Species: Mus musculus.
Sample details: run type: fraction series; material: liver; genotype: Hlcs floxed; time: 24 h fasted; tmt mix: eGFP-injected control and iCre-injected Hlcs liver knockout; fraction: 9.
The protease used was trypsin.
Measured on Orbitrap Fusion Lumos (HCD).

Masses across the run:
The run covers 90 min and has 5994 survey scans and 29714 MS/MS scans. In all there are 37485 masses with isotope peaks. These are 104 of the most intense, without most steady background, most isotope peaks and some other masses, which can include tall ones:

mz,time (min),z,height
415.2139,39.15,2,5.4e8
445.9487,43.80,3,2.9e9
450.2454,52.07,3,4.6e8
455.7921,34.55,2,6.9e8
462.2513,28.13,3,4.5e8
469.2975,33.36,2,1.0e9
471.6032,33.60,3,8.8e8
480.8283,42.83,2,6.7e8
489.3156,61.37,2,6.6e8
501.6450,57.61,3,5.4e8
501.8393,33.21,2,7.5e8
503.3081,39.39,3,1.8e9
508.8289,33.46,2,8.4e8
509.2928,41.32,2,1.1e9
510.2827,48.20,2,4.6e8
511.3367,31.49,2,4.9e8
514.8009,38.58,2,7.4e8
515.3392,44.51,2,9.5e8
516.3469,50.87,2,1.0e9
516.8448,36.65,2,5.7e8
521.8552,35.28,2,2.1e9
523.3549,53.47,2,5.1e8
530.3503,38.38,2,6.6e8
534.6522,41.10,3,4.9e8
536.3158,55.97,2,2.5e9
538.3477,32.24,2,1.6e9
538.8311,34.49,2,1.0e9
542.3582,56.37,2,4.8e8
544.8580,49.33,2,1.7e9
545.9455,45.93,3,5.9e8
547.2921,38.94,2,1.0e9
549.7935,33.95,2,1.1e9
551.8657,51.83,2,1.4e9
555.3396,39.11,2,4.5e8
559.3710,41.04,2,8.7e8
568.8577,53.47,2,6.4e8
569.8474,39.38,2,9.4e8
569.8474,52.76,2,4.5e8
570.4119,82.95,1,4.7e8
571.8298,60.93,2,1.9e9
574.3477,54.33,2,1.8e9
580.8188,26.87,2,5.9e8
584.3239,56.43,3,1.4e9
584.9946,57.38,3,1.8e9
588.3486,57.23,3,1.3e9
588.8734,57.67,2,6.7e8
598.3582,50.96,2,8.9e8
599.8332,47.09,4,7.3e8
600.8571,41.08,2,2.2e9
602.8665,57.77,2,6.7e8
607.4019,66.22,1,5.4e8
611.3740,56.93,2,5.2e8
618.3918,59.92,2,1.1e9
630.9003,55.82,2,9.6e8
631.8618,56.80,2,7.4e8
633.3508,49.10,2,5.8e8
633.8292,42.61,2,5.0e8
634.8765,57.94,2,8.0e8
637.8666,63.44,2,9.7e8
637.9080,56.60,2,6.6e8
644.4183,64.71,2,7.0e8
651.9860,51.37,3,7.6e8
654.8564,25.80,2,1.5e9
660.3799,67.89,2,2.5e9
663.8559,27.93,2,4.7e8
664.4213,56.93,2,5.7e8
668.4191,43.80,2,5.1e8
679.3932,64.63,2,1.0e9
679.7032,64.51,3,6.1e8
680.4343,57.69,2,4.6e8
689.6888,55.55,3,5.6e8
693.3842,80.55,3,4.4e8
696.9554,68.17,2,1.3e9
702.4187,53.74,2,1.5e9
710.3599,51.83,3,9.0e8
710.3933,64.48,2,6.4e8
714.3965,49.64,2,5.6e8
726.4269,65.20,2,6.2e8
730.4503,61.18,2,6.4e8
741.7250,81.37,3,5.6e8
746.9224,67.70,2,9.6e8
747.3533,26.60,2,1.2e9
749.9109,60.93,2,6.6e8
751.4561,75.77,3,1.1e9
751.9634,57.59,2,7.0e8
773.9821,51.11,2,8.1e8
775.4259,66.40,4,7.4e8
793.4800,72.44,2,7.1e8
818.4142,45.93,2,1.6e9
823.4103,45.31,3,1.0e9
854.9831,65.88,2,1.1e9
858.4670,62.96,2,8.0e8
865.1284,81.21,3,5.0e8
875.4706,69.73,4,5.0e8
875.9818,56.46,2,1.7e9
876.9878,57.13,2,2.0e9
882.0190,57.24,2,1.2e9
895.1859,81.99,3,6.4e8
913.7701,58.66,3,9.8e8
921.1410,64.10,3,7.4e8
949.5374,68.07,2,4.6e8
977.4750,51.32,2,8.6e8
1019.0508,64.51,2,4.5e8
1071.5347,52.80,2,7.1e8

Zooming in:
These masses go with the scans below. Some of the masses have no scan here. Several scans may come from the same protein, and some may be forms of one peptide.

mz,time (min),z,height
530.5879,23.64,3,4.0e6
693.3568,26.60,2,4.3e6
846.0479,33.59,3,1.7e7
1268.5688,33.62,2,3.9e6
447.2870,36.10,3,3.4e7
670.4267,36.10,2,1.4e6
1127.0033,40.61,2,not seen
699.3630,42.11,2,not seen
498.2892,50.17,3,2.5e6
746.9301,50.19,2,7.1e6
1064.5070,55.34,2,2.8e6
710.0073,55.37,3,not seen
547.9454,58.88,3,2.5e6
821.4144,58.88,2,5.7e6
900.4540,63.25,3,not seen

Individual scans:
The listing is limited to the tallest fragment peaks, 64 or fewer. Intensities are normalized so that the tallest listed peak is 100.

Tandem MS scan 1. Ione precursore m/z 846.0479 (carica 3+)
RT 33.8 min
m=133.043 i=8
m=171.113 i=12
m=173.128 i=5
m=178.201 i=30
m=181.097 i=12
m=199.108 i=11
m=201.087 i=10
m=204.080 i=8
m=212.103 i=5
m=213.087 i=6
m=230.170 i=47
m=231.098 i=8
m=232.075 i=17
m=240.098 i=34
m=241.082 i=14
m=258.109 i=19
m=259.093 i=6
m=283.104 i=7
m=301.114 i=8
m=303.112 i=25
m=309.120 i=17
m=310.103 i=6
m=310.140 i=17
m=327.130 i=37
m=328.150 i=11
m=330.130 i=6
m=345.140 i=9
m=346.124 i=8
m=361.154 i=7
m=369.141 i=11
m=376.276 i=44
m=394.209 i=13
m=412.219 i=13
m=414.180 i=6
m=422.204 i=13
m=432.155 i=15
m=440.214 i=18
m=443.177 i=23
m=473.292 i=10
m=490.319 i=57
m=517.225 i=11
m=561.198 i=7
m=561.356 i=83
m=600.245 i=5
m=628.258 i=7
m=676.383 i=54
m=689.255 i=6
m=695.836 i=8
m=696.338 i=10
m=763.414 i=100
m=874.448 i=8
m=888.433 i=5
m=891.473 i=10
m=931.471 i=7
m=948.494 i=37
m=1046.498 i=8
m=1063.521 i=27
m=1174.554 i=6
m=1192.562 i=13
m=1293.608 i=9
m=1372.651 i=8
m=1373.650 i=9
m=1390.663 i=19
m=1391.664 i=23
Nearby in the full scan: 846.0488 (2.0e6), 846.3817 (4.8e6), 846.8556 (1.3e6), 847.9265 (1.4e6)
Assignment: EQSIC(cam)AAEEQPTEDGQSDANK(tmt) 0.99
From: Translocation protein SEC63 homolog (Sec63, Q8VHE0)
Assignments: {"763.41": "y_5", "561.36": "y_3", "490.32": "y_2", "676.38": "y_4", "230.17": "tag ion", "376.28": "y_1", "327.13": "b_3-H2O", "948.49": "y_7", "240.10": "b_2-H2O", "1063.52": "y_8", "303.11": "internal C(cam)AA", "443.18": "internal PTED", "1391.66": "y_11 isotope", "1390.66": "y_11", "258.11": "b_2", "440.21": "b_4-H2O", "232.08": "internal C(cam)A", "310.14": "internal PTE-H2O", "432.16": "internal C(cam)AAE", "241.08": "b_2-NH3", "1192.56": "y_9", "171.11": "internal PT-CO", "181.10": "internal PT-H2O", "328.15": "internal PTE", "199.11": "internal PT", "696.34": "y_11++ isotope", "473.29": "y_2-NH3", "201.09": "internal AE", "891.47": "y_6", "345.14": "b_3", "1293.61": "y_10", "1373.65": "y_11-H2O isotope", "1372.65": "y_11-H2O", "695.84": "y_11++", "1046.50": "y_8-NH3", "346.12": "internal TED", "133.04": "immonium C(cam)", "301.11": "internal DGQ", "231.10": "internal TE", "204.08": "internal C(cam)A-CO", "874.45": "y_6-NH3", "628.26": "internal PTEDGQ", "931.47": "y_7-NH3", "361.15": "internal SIC(cam)", "259.09": "internal EE", "1174.55": "y_9-H2O", "330.13": "internal AEE", "213.09": "internal TE-H2O", "600.25": "b_5-H2O"}

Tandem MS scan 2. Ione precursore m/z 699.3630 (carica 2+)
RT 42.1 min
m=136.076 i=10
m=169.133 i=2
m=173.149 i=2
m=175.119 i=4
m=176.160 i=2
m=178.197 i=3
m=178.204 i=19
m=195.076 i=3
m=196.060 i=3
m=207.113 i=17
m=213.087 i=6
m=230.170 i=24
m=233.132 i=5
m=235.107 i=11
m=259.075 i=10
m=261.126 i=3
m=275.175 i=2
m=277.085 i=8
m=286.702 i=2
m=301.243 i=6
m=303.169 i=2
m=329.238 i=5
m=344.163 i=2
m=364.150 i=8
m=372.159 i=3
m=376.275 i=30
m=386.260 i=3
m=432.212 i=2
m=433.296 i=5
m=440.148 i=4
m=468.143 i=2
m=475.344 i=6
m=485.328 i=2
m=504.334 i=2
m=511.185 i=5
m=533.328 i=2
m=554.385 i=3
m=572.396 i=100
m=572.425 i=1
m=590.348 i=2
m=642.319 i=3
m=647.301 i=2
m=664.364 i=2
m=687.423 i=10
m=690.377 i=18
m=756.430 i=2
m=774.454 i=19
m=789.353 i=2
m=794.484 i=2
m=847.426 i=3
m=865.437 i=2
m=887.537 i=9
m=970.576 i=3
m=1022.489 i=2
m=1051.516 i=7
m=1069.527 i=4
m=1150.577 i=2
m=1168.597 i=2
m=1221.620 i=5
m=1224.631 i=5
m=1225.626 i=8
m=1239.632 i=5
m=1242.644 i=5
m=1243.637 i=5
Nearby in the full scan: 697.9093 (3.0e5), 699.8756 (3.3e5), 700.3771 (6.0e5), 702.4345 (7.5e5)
Assignment: AYEM(ox)LSDPVK(tmt) 0.99
From: DnaJ homolog subfamily C member 2 (Dnajc2, P54103)
Assignments: {"572.40": "y_3", "376.28": "y_1", "230.17": "tag ion", "774.45": "y_5", "207.11": "a_2", "235.11": "b_2", "259.08": "internal EM(ox)-H2O", "687.42": "y_4", "136.08": "immonium Y", "887.54": "y_6", "277.09": "internal EM(ox)", "364.15": "b_3", "475.34": "y_2", "213.09": "internal DP", "511.19": "b_4", "233.13": "internal M(ox)L-CO", "440.15": "internal YEM(ox)", "261.13": "internal M(ox)L", "970.58": "y_7-CH4SO", "554.39": "y_3-H2O", "647.30": "b_6-CH4SO"}

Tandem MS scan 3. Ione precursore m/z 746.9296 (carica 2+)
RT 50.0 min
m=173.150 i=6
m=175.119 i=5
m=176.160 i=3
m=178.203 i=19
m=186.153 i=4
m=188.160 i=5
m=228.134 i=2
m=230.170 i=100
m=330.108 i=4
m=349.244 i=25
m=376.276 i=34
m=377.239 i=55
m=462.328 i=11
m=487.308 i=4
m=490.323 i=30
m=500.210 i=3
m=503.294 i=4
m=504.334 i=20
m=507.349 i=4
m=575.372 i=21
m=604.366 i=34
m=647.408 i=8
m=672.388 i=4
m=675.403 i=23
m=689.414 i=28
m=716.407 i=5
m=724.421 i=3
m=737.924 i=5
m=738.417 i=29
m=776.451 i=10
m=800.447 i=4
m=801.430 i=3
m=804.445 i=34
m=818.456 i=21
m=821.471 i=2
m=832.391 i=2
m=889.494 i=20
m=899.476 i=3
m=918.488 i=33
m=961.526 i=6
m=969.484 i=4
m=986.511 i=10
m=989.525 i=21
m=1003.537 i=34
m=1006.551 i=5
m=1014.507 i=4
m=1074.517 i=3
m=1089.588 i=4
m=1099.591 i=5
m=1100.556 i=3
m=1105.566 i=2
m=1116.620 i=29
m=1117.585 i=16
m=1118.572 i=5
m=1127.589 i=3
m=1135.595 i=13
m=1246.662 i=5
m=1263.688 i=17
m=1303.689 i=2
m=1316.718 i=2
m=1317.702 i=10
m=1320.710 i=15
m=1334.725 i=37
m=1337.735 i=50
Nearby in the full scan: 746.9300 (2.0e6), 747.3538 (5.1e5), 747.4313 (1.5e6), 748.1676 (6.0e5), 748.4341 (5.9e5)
Assignment: (tmt)-FLNAENAQK(tmt) 0.99
From: Ran-specific GTPase-activating protein (Ranbp1, P34022)
Assignments: {"230.17": "tag ion", "377.24": "b_1", "376.28": "y_1", "604.37": "b_3", "1003.54": "y_7", "804.45": "b_5", "918.49": "b_6", "490.32": "b_2", "738.42": "p-NH3++", "1116.62": "y_8", "689.41": "y_4", "349.24": "a_1", "675.40": "b_4", "575.37": "y_3", "818.46": "y_5", "989.53": "b_7", "504.33": "y_2", "889.49": "y_6", "1117.59": "b_8", "462.33": "a_2", "776.45": "a_5", "986.51": "y_7-NH3", "647.41": "a_4", "961.53": "a_7", "737.92": "p-H2O++", "487.31": "y_2-NH3", "672.39": "y_4-NH3", "800.45": "y_5-H2O", "1089.59": "a_8", "801.43": "y_5-NH3", "1100.56": "b_8-NH3", "228.13": "internal LN"}

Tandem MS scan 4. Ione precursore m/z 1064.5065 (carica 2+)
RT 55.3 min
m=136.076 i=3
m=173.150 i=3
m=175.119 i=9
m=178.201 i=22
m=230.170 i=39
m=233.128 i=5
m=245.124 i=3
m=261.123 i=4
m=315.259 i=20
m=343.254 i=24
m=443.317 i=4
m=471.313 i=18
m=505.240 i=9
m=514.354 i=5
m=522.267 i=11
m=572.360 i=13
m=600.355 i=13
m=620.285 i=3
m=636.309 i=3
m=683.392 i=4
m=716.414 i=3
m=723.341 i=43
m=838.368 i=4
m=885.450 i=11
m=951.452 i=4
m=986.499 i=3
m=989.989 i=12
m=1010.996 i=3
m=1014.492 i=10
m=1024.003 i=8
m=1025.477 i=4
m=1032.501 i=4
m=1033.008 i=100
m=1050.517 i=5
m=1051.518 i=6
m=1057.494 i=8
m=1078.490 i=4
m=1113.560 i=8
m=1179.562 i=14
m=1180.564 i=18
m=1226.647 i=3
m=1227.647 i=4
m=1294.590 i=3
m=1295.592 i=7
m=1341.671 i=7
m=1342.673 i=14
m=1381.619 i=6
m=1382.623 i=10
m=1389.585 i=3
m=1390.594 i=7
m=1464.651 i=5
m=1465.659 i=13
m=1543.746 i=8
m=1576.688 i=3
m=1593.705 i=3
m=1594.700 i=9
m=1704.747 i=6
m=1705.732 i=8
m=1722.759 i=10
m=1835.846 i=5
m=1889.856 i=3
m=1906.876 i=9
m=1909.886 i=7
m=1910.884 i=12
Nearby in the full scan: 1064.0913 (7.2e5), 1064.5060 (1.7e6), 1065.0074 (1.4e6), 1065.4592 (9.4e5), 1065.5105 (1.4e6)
Assignment: (tmt)-IQEM(ox)SDEVLDSNPYSR 0.99
From: Ubiquitin-like modifier-activating enzyme 5 (Uba5, Q8VE47)
Assignments: {"723.34": "y_6", "230.17": "tag ion", "343.25": "b_1", "315.26": "a_1", "1180.56": "y_10 isotope", "471.31": "b_2", "1179.56": "y_10", "600.36": "b_3", "572.36": "a_3", "885.45": "b_6-CH4SO", "522.27": "y_4", "1014.49": "b_7-CH4SO", "175.12": "y_1", "505.24": "y_4-NH3", "1113.56": "b_8-CH4SO", "1341.67": "b_10-CH4SO", "1051.52": "y_9 isotope", "1381.62": "y_12", "1464.65": "y_13-CH4SO", "1050.52": "y_9", "443.32": "a_2", "951.45": "y_8", "838.37": "y_7", "1227.65": "b_9-CH4SO isotope", "1078.49": "b_7", "683.39": "b_4-CH4SO", "1032.50": "y_9-H2O", "1294.59": "y_11", "636.31": "y_5", "1226.65": "b_9-CH4SO", "136.08": "immonium Y", "1593.71": "y_14-CH4SO", "245.12": "y_2-NH3"}

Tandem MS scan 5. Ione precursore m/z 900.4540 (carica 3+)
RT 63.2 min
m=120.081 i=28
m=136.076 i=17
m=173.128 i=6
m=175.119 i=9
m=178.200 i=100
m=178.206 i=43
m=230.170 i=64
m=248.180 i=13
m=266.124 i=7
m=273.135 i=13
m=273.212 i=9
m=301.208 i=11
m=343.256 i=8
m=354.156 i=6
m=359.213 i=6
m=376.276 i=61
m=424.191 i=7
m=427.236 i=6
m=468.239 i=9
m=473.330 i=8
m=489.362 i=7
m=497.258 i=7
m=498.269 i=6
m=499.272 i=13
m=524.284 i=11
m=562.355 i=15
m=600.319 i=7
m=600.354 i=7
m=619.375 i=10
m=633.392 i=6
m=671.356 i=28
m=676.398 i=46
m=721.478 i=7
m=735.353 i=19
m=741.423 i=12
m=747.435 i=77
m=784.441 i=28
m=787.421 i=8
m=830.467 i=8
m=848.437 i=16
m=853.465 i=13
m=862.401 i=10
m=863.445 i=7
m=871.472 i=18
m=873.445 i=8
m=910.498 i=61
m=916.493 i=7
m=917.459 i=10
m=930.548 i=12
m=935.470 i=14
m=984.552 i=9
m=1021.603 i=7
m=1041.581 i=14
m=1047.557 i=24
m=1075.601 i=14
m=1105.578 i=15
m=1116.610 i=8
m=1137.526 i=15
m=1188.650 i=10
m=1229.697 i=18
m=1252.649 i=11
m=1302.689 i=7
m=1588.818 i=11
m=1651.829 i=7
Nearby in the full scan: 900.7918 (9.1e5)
Assignment: (tmt)-AM(ox)DTAISLGFNSAQHYAGGWK(tmt) 0.90
From: Thiosulfate sulfurtransferase/rhodanese-like domain-containing protein 3 (Tstd3, Q9D0B5)
Assignments: {"747.44": "y_5", "230.17": "tag ion", "376.28": "y_1", "910.50": "y_6", "676.40": "y_4", "784.44": "b_6-CH4SO", "671.36": "b_5-CH4SO", "120.08": "immonium F", "1047.56": "y_7", "735.35": "b_5", "871.47": "b_7-CH4SO", "136.08": "immonium Y", "848.44": "b_6", "1105.58": "b_9", "562.36": "y_2", "1041.58": "b_9-CH4SO", "935.47": "b_7", "499.27": "b_3-CH4SO", "301.21": "b_1", "524.28": "y_7++", "1252.65": "b_10", "1588.82": "b_14-CH4SO", "1188.65": "b_10-CH4SO", "917.46": "b_7-H2O", "619.38": "y_3", "984.55": "b_8-CH4SO", "273.21": "a_1", "424.19": "internal SAQH", "1651.83": "y_13", "1302.69": "b_11-CH4SO", "266.12": "internal QH", "600.32": "b_4-CH4SO"}

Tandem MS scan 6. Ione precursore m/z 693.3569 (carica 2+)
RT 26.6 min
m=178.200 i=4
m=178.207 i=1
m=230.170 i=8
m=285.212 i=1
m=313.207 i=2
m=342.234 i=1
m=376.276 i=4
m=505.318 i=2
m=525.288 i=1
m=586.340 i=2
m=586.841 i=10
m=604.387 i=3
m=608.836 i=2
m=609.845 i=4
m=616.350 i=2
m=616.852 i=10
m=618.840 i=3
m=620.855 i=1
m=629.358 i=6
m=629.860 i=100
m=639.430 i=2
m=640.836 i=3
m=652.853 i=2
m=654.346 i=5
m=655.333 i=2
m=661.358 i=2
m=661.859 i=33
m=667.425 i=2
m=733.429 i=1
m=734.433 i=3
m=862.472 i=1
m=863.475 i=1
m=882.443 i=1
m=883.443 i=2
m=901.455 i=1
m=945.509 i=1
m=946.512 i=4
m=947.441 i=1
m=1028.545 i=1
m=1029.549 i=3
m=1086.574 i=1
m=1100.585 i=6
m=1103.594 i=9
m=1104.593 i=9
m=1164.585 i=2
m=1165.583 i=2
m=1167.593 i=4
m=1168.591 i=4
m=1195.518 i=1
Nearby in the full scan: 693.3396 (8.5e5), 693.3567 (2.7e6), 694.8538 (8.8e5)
Assignment: (tmt)-M(ox)M(ox)EEVEK(tmt) 0.90
From: DnaJ homolog subfamily C member 2 (Dnajc2, P54103)
Assignments: {"230.17": "tag ion", "376.28": "y_1", "604.39": "y_3", "505.32": "y_2", "661.36": "p-CH4SO++", "733.43": "y_4", "863.48": "y_5 isotope", "862.47": "y_5", "945.51": "y_6-CH4SO"}

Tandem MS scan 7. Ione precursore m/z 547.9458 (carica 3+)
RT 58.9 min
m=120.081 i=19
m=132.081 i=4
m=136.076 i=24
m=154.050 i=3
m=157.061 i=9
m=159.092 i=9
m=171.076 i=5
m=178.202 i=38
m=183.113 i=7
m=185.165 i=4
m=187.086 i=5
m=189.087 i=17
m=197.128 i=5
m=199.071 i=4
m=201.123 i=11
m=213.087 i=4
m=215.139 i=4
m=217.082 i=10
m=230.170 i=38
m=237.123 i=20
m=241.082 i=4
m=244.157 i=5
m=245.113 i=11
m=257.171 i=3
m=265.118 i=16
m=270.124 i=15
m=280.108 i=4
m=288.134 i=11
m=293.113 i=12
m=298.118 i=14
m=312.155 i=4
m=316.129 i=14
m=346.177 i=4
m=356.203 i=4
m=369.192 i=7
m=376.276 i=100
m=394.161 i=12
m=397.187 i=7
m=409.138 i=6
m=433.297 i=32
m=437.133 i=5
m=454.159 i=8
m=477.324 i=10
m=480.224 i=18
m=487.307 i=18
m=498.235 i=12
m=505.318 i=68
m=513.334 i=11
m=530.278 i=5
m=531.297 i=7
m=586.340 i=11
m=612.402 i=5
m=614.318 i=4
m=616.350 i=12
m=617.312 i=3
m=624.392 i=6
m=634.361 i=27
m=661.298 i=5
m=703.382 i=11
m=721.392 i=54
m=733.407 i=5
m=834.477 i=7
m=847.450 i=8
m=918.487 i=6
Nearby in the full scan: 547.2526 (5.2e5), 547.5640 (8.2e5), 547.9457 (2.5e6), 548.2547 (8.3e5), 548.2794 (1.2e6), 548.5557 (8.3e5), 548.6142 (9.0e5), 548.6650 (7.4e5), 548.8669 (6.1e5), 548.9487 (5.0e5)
Assignment: EWVTYEISEEK(tmt) 0.99
From: Thiosulfate sulfurtransferase/rhodanese-like domain-containing protein 3 (Tstd3, Q9D0B5)
Assignments: {"376.28": "y_1", "505.32": "y_2", "721.39": "y_4", "230.17": "tag ion", "634.36": "y_3", "136.08": "immonium Y", "237.12": "internal TY-CO", "487.31": "y_2-H2O", "189.09": "internal SE-CO", "265.12": "internal TY", "298.12": "b_2-H2O", "316.13": "b_2", "293.11": "internal YE", "616.35": "y_3-H2O", "394.16": "internal TYE", "498.24": "b_4-H2O", "703.38": "y_4-H2O", "288.13": "a_2", "201.12": "internal VT", "217.08": "internal SE", "159.09": "immonium W", "183.11": "internal VT-H2O", "834.48": "y_5", "397.19": "b_3-H2O", "661.30": "b_5-H2O", "244.16": "y_2-H2O++", "199.07": "internal SE-H2O", "614.32": "y_8++"}

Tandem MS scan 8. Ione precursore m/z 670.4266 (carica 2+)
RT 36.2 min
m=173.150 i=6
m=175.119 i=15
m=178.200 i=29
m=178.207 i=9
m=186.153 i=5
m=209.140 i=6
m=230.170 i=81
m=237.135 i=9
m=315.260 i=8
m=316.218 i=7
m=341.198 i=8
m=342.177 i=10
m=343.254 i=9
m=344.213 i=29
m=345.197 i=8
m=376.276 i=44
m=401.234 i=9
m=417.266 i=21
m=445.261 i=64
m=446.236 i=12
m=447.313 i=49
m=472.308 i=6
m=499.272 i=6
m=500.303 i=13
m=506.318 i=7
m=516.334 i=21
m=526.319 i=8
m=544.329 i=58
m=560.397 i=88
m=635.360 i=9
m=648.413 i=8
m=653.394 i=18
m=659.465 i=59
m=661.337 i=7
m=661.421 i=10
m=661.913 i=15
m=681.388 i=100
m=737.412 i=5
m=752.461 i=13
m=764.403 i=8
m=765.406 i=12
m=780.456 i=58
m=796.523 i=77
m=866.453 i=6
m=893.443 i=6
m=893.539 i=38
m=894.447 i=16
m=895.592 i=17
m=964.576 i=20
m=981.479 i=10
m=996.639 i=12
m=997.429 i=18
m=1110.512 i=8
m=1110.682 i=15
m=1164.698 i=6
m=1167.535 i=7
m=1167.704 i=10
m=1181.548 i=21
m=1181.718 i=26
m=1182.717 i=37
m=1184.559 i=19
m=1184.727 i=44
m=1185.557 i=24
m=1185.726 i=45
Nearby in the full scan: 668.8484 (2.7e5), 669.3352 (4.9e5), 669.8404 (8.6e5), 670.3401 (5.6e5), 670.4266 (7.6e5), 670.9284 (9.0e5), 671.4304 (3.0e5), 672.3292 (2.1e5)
Assignment: (tmt)-NTVHVLAK(tmt) 0.99
From: Uricase (Uox, P25688)
Assignments: {"681.39": "b_4", "560.40": "y_3", "230.17": "tag ion", "796.52": "y_5", "445.26": "b_2", "659.47": "y_4", "780.46": "b_5", "544.33": "b_3", "447.31": "y_2", "376.28": "y_1", "893.54": "b_6", "344.21": "b_1", "516.33": "a_3", "417.27": "a_2", "964.58": "b_7", "653.39": "a_4", "895.59": "y_6", "661.91": "p-NH3++", "752.46": "a_5", "996.64": "y_7", "661.42": "p-H2O++", "237.14": "internal VH", "526.32": "b_3-H2O", "341.20": "b_4++", "316.22": "a_1", "209.14": "internal VH-CO"}
Likely also present: (tmt)-LYEEESPSR/2 at m/z 669.84, with y_1 175.12, y_4 446.24, b_2 506.32, b_3 635.36, b_4 764.40, b_5 893.44

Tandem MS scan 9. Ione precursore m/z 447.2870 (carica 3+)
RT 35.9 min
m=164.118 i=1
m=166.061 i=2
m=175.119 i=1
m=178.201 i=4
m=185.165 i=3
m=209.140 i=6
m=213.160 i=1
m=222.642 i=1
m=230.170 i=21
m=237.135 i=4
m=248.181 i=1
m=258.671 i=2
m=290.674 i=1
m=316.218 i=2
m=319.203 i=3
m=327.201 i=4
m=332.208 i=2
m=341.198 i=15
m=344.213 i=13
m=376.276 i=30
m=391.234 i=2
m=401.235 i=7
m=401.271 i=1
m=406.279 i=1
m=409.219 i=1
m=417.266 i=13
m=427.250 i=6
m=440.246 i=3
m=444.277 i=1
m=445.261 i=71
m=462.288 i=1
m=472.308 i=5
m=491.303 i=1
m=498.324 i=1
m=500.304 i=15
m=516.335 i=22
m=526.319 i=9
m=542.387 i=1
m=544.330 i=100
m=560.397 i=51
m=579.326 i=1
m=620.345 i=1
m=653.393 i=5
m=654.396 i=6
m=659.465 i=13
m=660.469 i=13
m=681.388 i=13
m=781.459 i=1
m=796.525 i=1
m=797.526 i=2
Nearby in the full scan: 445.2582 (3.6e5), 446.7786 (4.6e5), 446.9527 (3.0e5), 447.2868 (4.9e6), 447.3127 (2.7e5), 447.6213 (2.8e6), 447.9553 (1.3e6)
The same neutral mass as scan 8, at another charge and at about the same time. Shared peaks include that scan's b_2, b_3, b_4, b_4++, y_1, y_3, y_4 and y_5.
Assignment: (tmt)-NTVHVLAK(tmt) 0.99
From: Uricase (Uox, P25688)
Assignments: {"544.33": "b_3", "445.26": "b_2", "560.40": "y_3", "376.28": "y_1", "516.34": "a_3", "230.17": "tag ion", "341.20": "b_4++", "417.27": "a_2", "681.39": "b_4", "344.21": "b_1", "659.47": "y_4", "526.32": "b_3-H2O", "427.25": "b_2-H2O", "209.14": "internal VH-CO", "653.39": "a_4", "237.14": "internal VH", "185.17": "internal VL-CO", "316.22": "a_1", "796.53": "y_5", "542.39": "y_3-H2O", "213.16": "internal VL"}

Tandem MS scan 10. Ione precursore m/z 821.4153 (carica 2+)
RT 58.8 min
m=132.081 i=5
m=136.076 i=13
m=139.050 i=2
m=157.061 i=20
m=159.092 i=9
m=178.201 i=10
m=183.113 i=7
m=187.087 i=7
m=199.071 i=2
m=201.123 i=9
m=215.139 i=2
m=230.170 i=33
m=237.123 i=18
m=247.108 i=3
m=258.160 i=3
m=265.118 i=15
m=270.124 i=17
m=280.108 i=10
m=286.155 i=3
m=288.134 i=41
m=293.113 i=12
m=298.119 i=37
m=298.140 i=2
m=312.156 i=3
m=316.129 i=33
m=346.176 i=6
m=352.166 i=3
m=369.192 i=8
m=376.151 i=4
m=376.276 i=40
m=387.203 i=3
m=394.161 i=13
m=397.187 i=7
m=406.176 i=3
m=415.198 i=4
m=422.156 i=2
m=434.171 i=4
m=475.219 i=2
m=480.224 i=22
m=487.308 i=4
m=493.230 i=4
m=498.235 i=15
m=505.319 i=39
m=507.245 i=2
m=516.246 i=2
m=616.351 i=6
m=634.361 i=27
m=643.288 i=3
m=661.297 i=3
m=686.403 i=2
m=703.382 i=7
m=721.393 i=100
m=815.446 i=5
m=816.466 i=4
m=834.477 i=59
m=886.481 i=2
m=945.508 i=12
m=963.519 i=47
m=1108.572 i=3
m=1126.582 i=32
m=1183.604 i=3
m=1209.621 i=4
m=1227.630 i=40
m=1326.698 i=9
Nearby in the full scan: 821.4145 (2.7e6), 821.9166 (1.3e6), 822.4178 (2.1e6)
Same neutral mass as scan 7, at another charge and at about the same time. The peaks in common include scan 7's b_2, y_1, y_2, y_3, y_4 and y_5.
Assignment: EWVTYEISEEK(tmt) 0.99
From: Thiosulfate sulfurtransferase/rhodanese-like domain-containing protein 3 (Tstd3, Q9D0B5)
Assignments: {"721.39": "y_4", "834.48": "y_5", "963.52": "y_6", "288.13": "a_2", "376.28": "y_1", "1227.63": "y_8", "505.32": "y_2", "298.12": "b_2-H2O", "230.17": "tag ion", "316.13": "b_2", "1126.58": "y_7", "634.36": "y_3", "237.12": "internal TY-CO", "265.12": "internal TY", "498.24": "b_4-H2O", "136.08": "immonium Y", "394.16": "internal TYE", "945.51": "y_6-H2O", "293.11": "internal YE", "159.09": "immonium W", "1326.70": "y_9", "201.12": "internal VT", "397.19": "b_3-H2O", "703.38": "y_4-H2O", "183.11": "internal VT-H2O", "616.35": "y_3-H2O", "415.20": "b_3", "1209.62": "y_8-H2O", "493.23": "internal VTYE", "816.47": "y_5-H2O", "487.31": "y_2-H2O", "376.15": "internal TYE-H2O", "258.16": "internal WV-CO", "247.11": "internal TY-H2O", "1108.57": "y_7-H2O", "286.16": "internal WV", "387.20": "a_3", "661.30": "b_5-H2O", "516.25": "b_4", "507.25": "internal TYEI"}

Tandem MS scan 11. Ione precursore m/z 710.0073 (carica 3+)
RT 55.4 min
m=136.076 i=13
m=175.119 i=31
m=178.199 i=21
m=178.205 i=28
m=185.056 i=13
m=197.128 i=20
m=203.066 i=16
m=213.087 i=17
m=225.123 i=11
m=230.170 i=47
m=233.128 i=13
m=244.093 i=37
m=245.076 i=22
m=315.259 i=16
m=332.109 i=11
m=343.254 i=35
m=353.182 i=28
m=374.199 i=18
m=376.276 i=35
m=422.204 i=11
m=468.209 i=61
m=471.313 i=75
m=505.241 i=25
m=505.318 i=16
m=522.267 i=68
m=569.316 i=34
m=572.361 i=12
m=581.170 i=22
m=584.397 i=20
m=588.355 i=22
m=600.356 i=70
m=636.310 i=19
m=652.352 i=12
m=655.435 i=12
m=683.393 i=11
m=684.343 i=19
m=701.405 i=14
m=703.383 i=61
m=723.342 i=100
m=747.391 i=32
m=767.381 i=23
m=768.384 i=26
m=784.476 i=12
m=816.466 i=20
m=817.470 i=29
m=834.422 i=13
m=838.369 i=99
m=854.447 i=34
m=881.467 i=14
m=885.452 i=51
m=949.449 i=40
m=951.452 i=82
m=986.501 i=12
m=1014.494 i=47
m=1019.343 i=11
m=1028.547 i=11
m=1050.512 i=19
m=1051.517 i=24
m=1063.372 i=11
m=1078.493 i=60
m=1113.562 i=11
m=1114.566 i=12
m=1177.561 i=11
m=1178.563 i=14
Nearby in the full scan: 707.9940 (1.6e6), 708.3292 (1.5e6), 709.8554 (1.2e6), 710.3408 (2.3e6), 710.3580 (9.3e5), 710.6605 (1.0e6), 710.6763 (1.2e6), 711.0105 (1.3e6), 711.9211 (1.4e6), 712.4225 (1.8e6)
The same neutral mass as scan 4, in a different charge state and at about the same time. Shared peaks include scan 4's b_7, y_1, y_4, y_5, y_6, y_7, y_8 and y_9.
Assignment: (tmt)-IQEM(ox)SDEVLDSNPYSR 0.99
From: Ubiquitin-like modifier-activating enzyme 5 (Uba5, Q8VE47)
Assignments: {"723.34": "y_6", "838.37": "y_7", "951.45": "y_8", "471.31": "b_2", "600.36": "b_3", "522.27": "y_4", "1078.49": "b_7", "885.45": "b_6-CH4SO", "1014.49": "b_7-CH4SO", "230.17": "tag ion", "949.45": "b_6", "343.25": "b_1", "747.39": "b_4", "175.12": "y_1", "505.24": "y_4-NH3", "1051.52": "y_9 isotope", "245.08": "internal DE", "636.31": "y_5", "1050.51": "y_9", "315.26": "a_1", "203.07": "internal SD", "1178.56": "b_8 isotope", "185.06": "internal SD-H2O", "834.42": "b_5", "136.08": "immonium Y", "1114.57": "b_8-CH4SO isotope", "572.36": "a_3", "332.11": "internal SDE", "1113.56": "b_8-CH4SO", "1177.56": "b_8", "683.39": "b_4-CH4SO"}
Likely also present: (tmt)-ALGLAEEDEED/2 at m/z 710.34, with b_4 584.40, b_5 655.44, b_6 784.48, b_8 1028.55

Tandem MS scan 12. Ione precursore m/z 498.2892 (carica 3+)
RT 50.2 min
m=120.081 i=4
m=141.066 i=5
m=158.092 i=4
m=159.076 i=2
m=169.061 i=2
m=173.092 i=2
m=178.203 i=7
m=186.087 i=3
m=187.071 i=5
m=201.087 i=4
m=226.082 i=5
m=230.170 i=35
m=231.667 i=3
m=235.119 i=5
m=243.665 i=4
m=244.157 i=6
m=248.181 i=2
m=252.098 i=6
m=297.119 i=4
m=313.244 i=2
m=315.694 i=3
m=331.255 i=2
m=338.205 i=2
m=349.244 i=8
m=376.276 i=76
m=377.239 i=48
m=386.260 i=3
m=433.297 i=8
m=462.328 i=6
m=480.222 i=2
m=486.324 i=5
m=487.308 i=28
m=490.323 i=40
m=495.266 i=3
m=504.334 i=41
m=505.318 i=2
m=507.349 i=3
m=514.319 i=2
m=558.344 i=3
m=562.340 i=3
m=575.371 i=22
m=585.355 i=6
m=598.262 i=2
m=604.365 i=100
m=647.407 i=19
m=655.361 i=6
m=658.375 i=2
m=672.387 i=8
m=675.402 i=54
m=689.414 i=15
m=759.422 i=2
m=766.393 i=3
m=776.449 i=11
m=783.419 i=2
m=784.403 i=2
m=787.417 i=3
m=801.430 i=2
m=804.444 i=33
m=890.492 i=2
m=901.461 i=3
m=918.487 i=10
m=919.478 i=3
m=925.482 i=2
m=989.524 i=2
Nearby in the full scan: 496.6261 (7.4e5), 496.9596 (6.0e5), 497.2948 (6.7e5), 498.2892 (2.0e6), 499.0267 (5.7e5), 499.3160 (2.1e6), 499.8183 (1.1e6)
The same neutral mass as scan 3, at another charge and at about the same time. The peaks in common include that scan's b_4, b_5, b_6, b_7, y_1, y_2, y_3 and y_4.
Assignment: (tmt)-FLNAENAQK(tmt) 0.99
From: Ran-specific GTPase-activating protein (Ranbp1, P34022)
Assignments: {"604.37": "b_3", "376.28": "y_1", "675.40": "b_4", "377.24": "b_1", "504.33": "y_2", "490.32": "b_2", "230.17": "tag ion", "804.44": "b_5", "487.31": "y_2-NH3", "575.37": "y_3", "647.41": "a_4", "689.41": "y_4", "776.45": "a_5", "918.49": "b_6", "349.24": "a_1", "672.39": "y_4-NH3", "244.16": "y_2-NH3++", "462.33": "a_2", "486.32": "y_2-H2O", "201.09": "internal AE", "120.08": "immonium F", "158.09": "internal NA-CO", "787.42": "b_5-NH3", "186.09": "internal NA", "901.46": "b_6-NH3", "558.34": "y_3-NH3", "801.43": "y_5-NH3", "173.09": "internal AE-CO", "658.38": "b_4-NH3", "989.52": "b_7", "890.49": "a_6"}

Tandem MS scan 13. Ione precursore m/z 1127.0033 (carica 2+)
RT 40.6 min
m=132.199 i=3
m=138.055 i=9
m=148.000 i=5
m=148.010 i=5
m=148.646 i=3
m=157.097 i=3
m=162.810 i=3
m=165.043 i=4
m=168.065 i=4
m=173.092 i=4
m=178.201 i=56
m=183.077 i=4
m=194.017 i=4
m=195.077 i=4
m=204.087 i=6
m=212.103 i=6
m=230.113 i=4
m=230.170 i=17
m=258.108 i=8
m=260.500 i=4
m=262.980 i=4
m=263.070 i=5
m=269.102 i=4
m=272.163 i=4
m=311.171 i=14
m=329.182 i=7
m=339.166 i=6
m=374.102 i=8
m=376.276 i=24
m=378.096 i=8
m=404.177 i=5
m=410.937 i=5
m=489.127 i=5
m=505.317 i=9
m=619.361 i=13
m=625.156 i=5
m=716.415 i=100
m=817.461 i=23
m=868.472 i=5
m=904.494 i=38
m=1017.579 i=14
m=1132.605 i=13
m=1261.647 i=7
Assignment: no confident match

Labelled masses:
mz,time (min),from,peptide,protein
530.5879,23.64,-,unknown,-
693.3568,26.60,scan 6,(tmt)-M(ox)M(ox)EEVEK(tmt),Dnajc2
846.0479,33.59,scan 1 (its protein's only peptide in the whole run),EQSIC(cam)AAEEQPTEDGQSDANK(tmt),Sec63 (rests on one peptide)
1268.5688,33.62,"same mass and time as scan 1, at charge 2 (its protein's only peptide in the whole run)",EQSIC(cam)AAEEQPTEDGQSDANK(tmt),Sec63 (rests on one peptide)
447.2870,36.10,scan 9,(tmt)-NTVHVLAK(tmt),Uox
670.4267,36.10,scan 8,(tmt)-NTVHVLAK(tmt),Uox
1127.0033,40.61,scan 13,unknown,-
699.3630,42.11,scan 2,AYEM(ox)LSDPVK(tmt),Dnajc2
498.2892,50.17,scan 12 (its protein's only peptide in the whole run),(tmt)-FLNAENAQK(tmt),Ranbp1 (rests on one peptide)
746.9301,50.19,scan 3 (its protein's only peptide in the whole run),(tmt)-FLNAENAQK(tmt),Ranbp1 (rests on one peptide)
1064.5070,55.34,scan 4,(tmt)-IQEM(ox)SDEVLDSNPYSR,Uba5
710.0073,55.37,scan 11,(tmt)-IQEM(ox)SDEVLDSNPYSR,Uba5
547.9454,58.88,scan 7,EWVTYEISEEK(tmt),Tstd3
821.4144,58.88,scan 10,EWVTYEISEEK(tmt),Tstd3
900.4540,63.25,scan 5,(tmt)-AM(ox)DTAISLGFNSAQHYAGGWK(tmt),Tstd3

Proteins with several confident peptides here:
- Scans 2 and 6: 2 peptides of DnaJ homolog subfamily C member 2 (Dnajc2, P54103). These scans cover residues 144-153 and 376-382 of its 621 residues.
- Scans 5, 7 and 10: 2 peptides of Thiosulfate sulfurtransferase/rhodanese-like domain-containing protein 3 (Tstd3, Q9D0B5). These scans cover residues 123-154 of its 157 residues.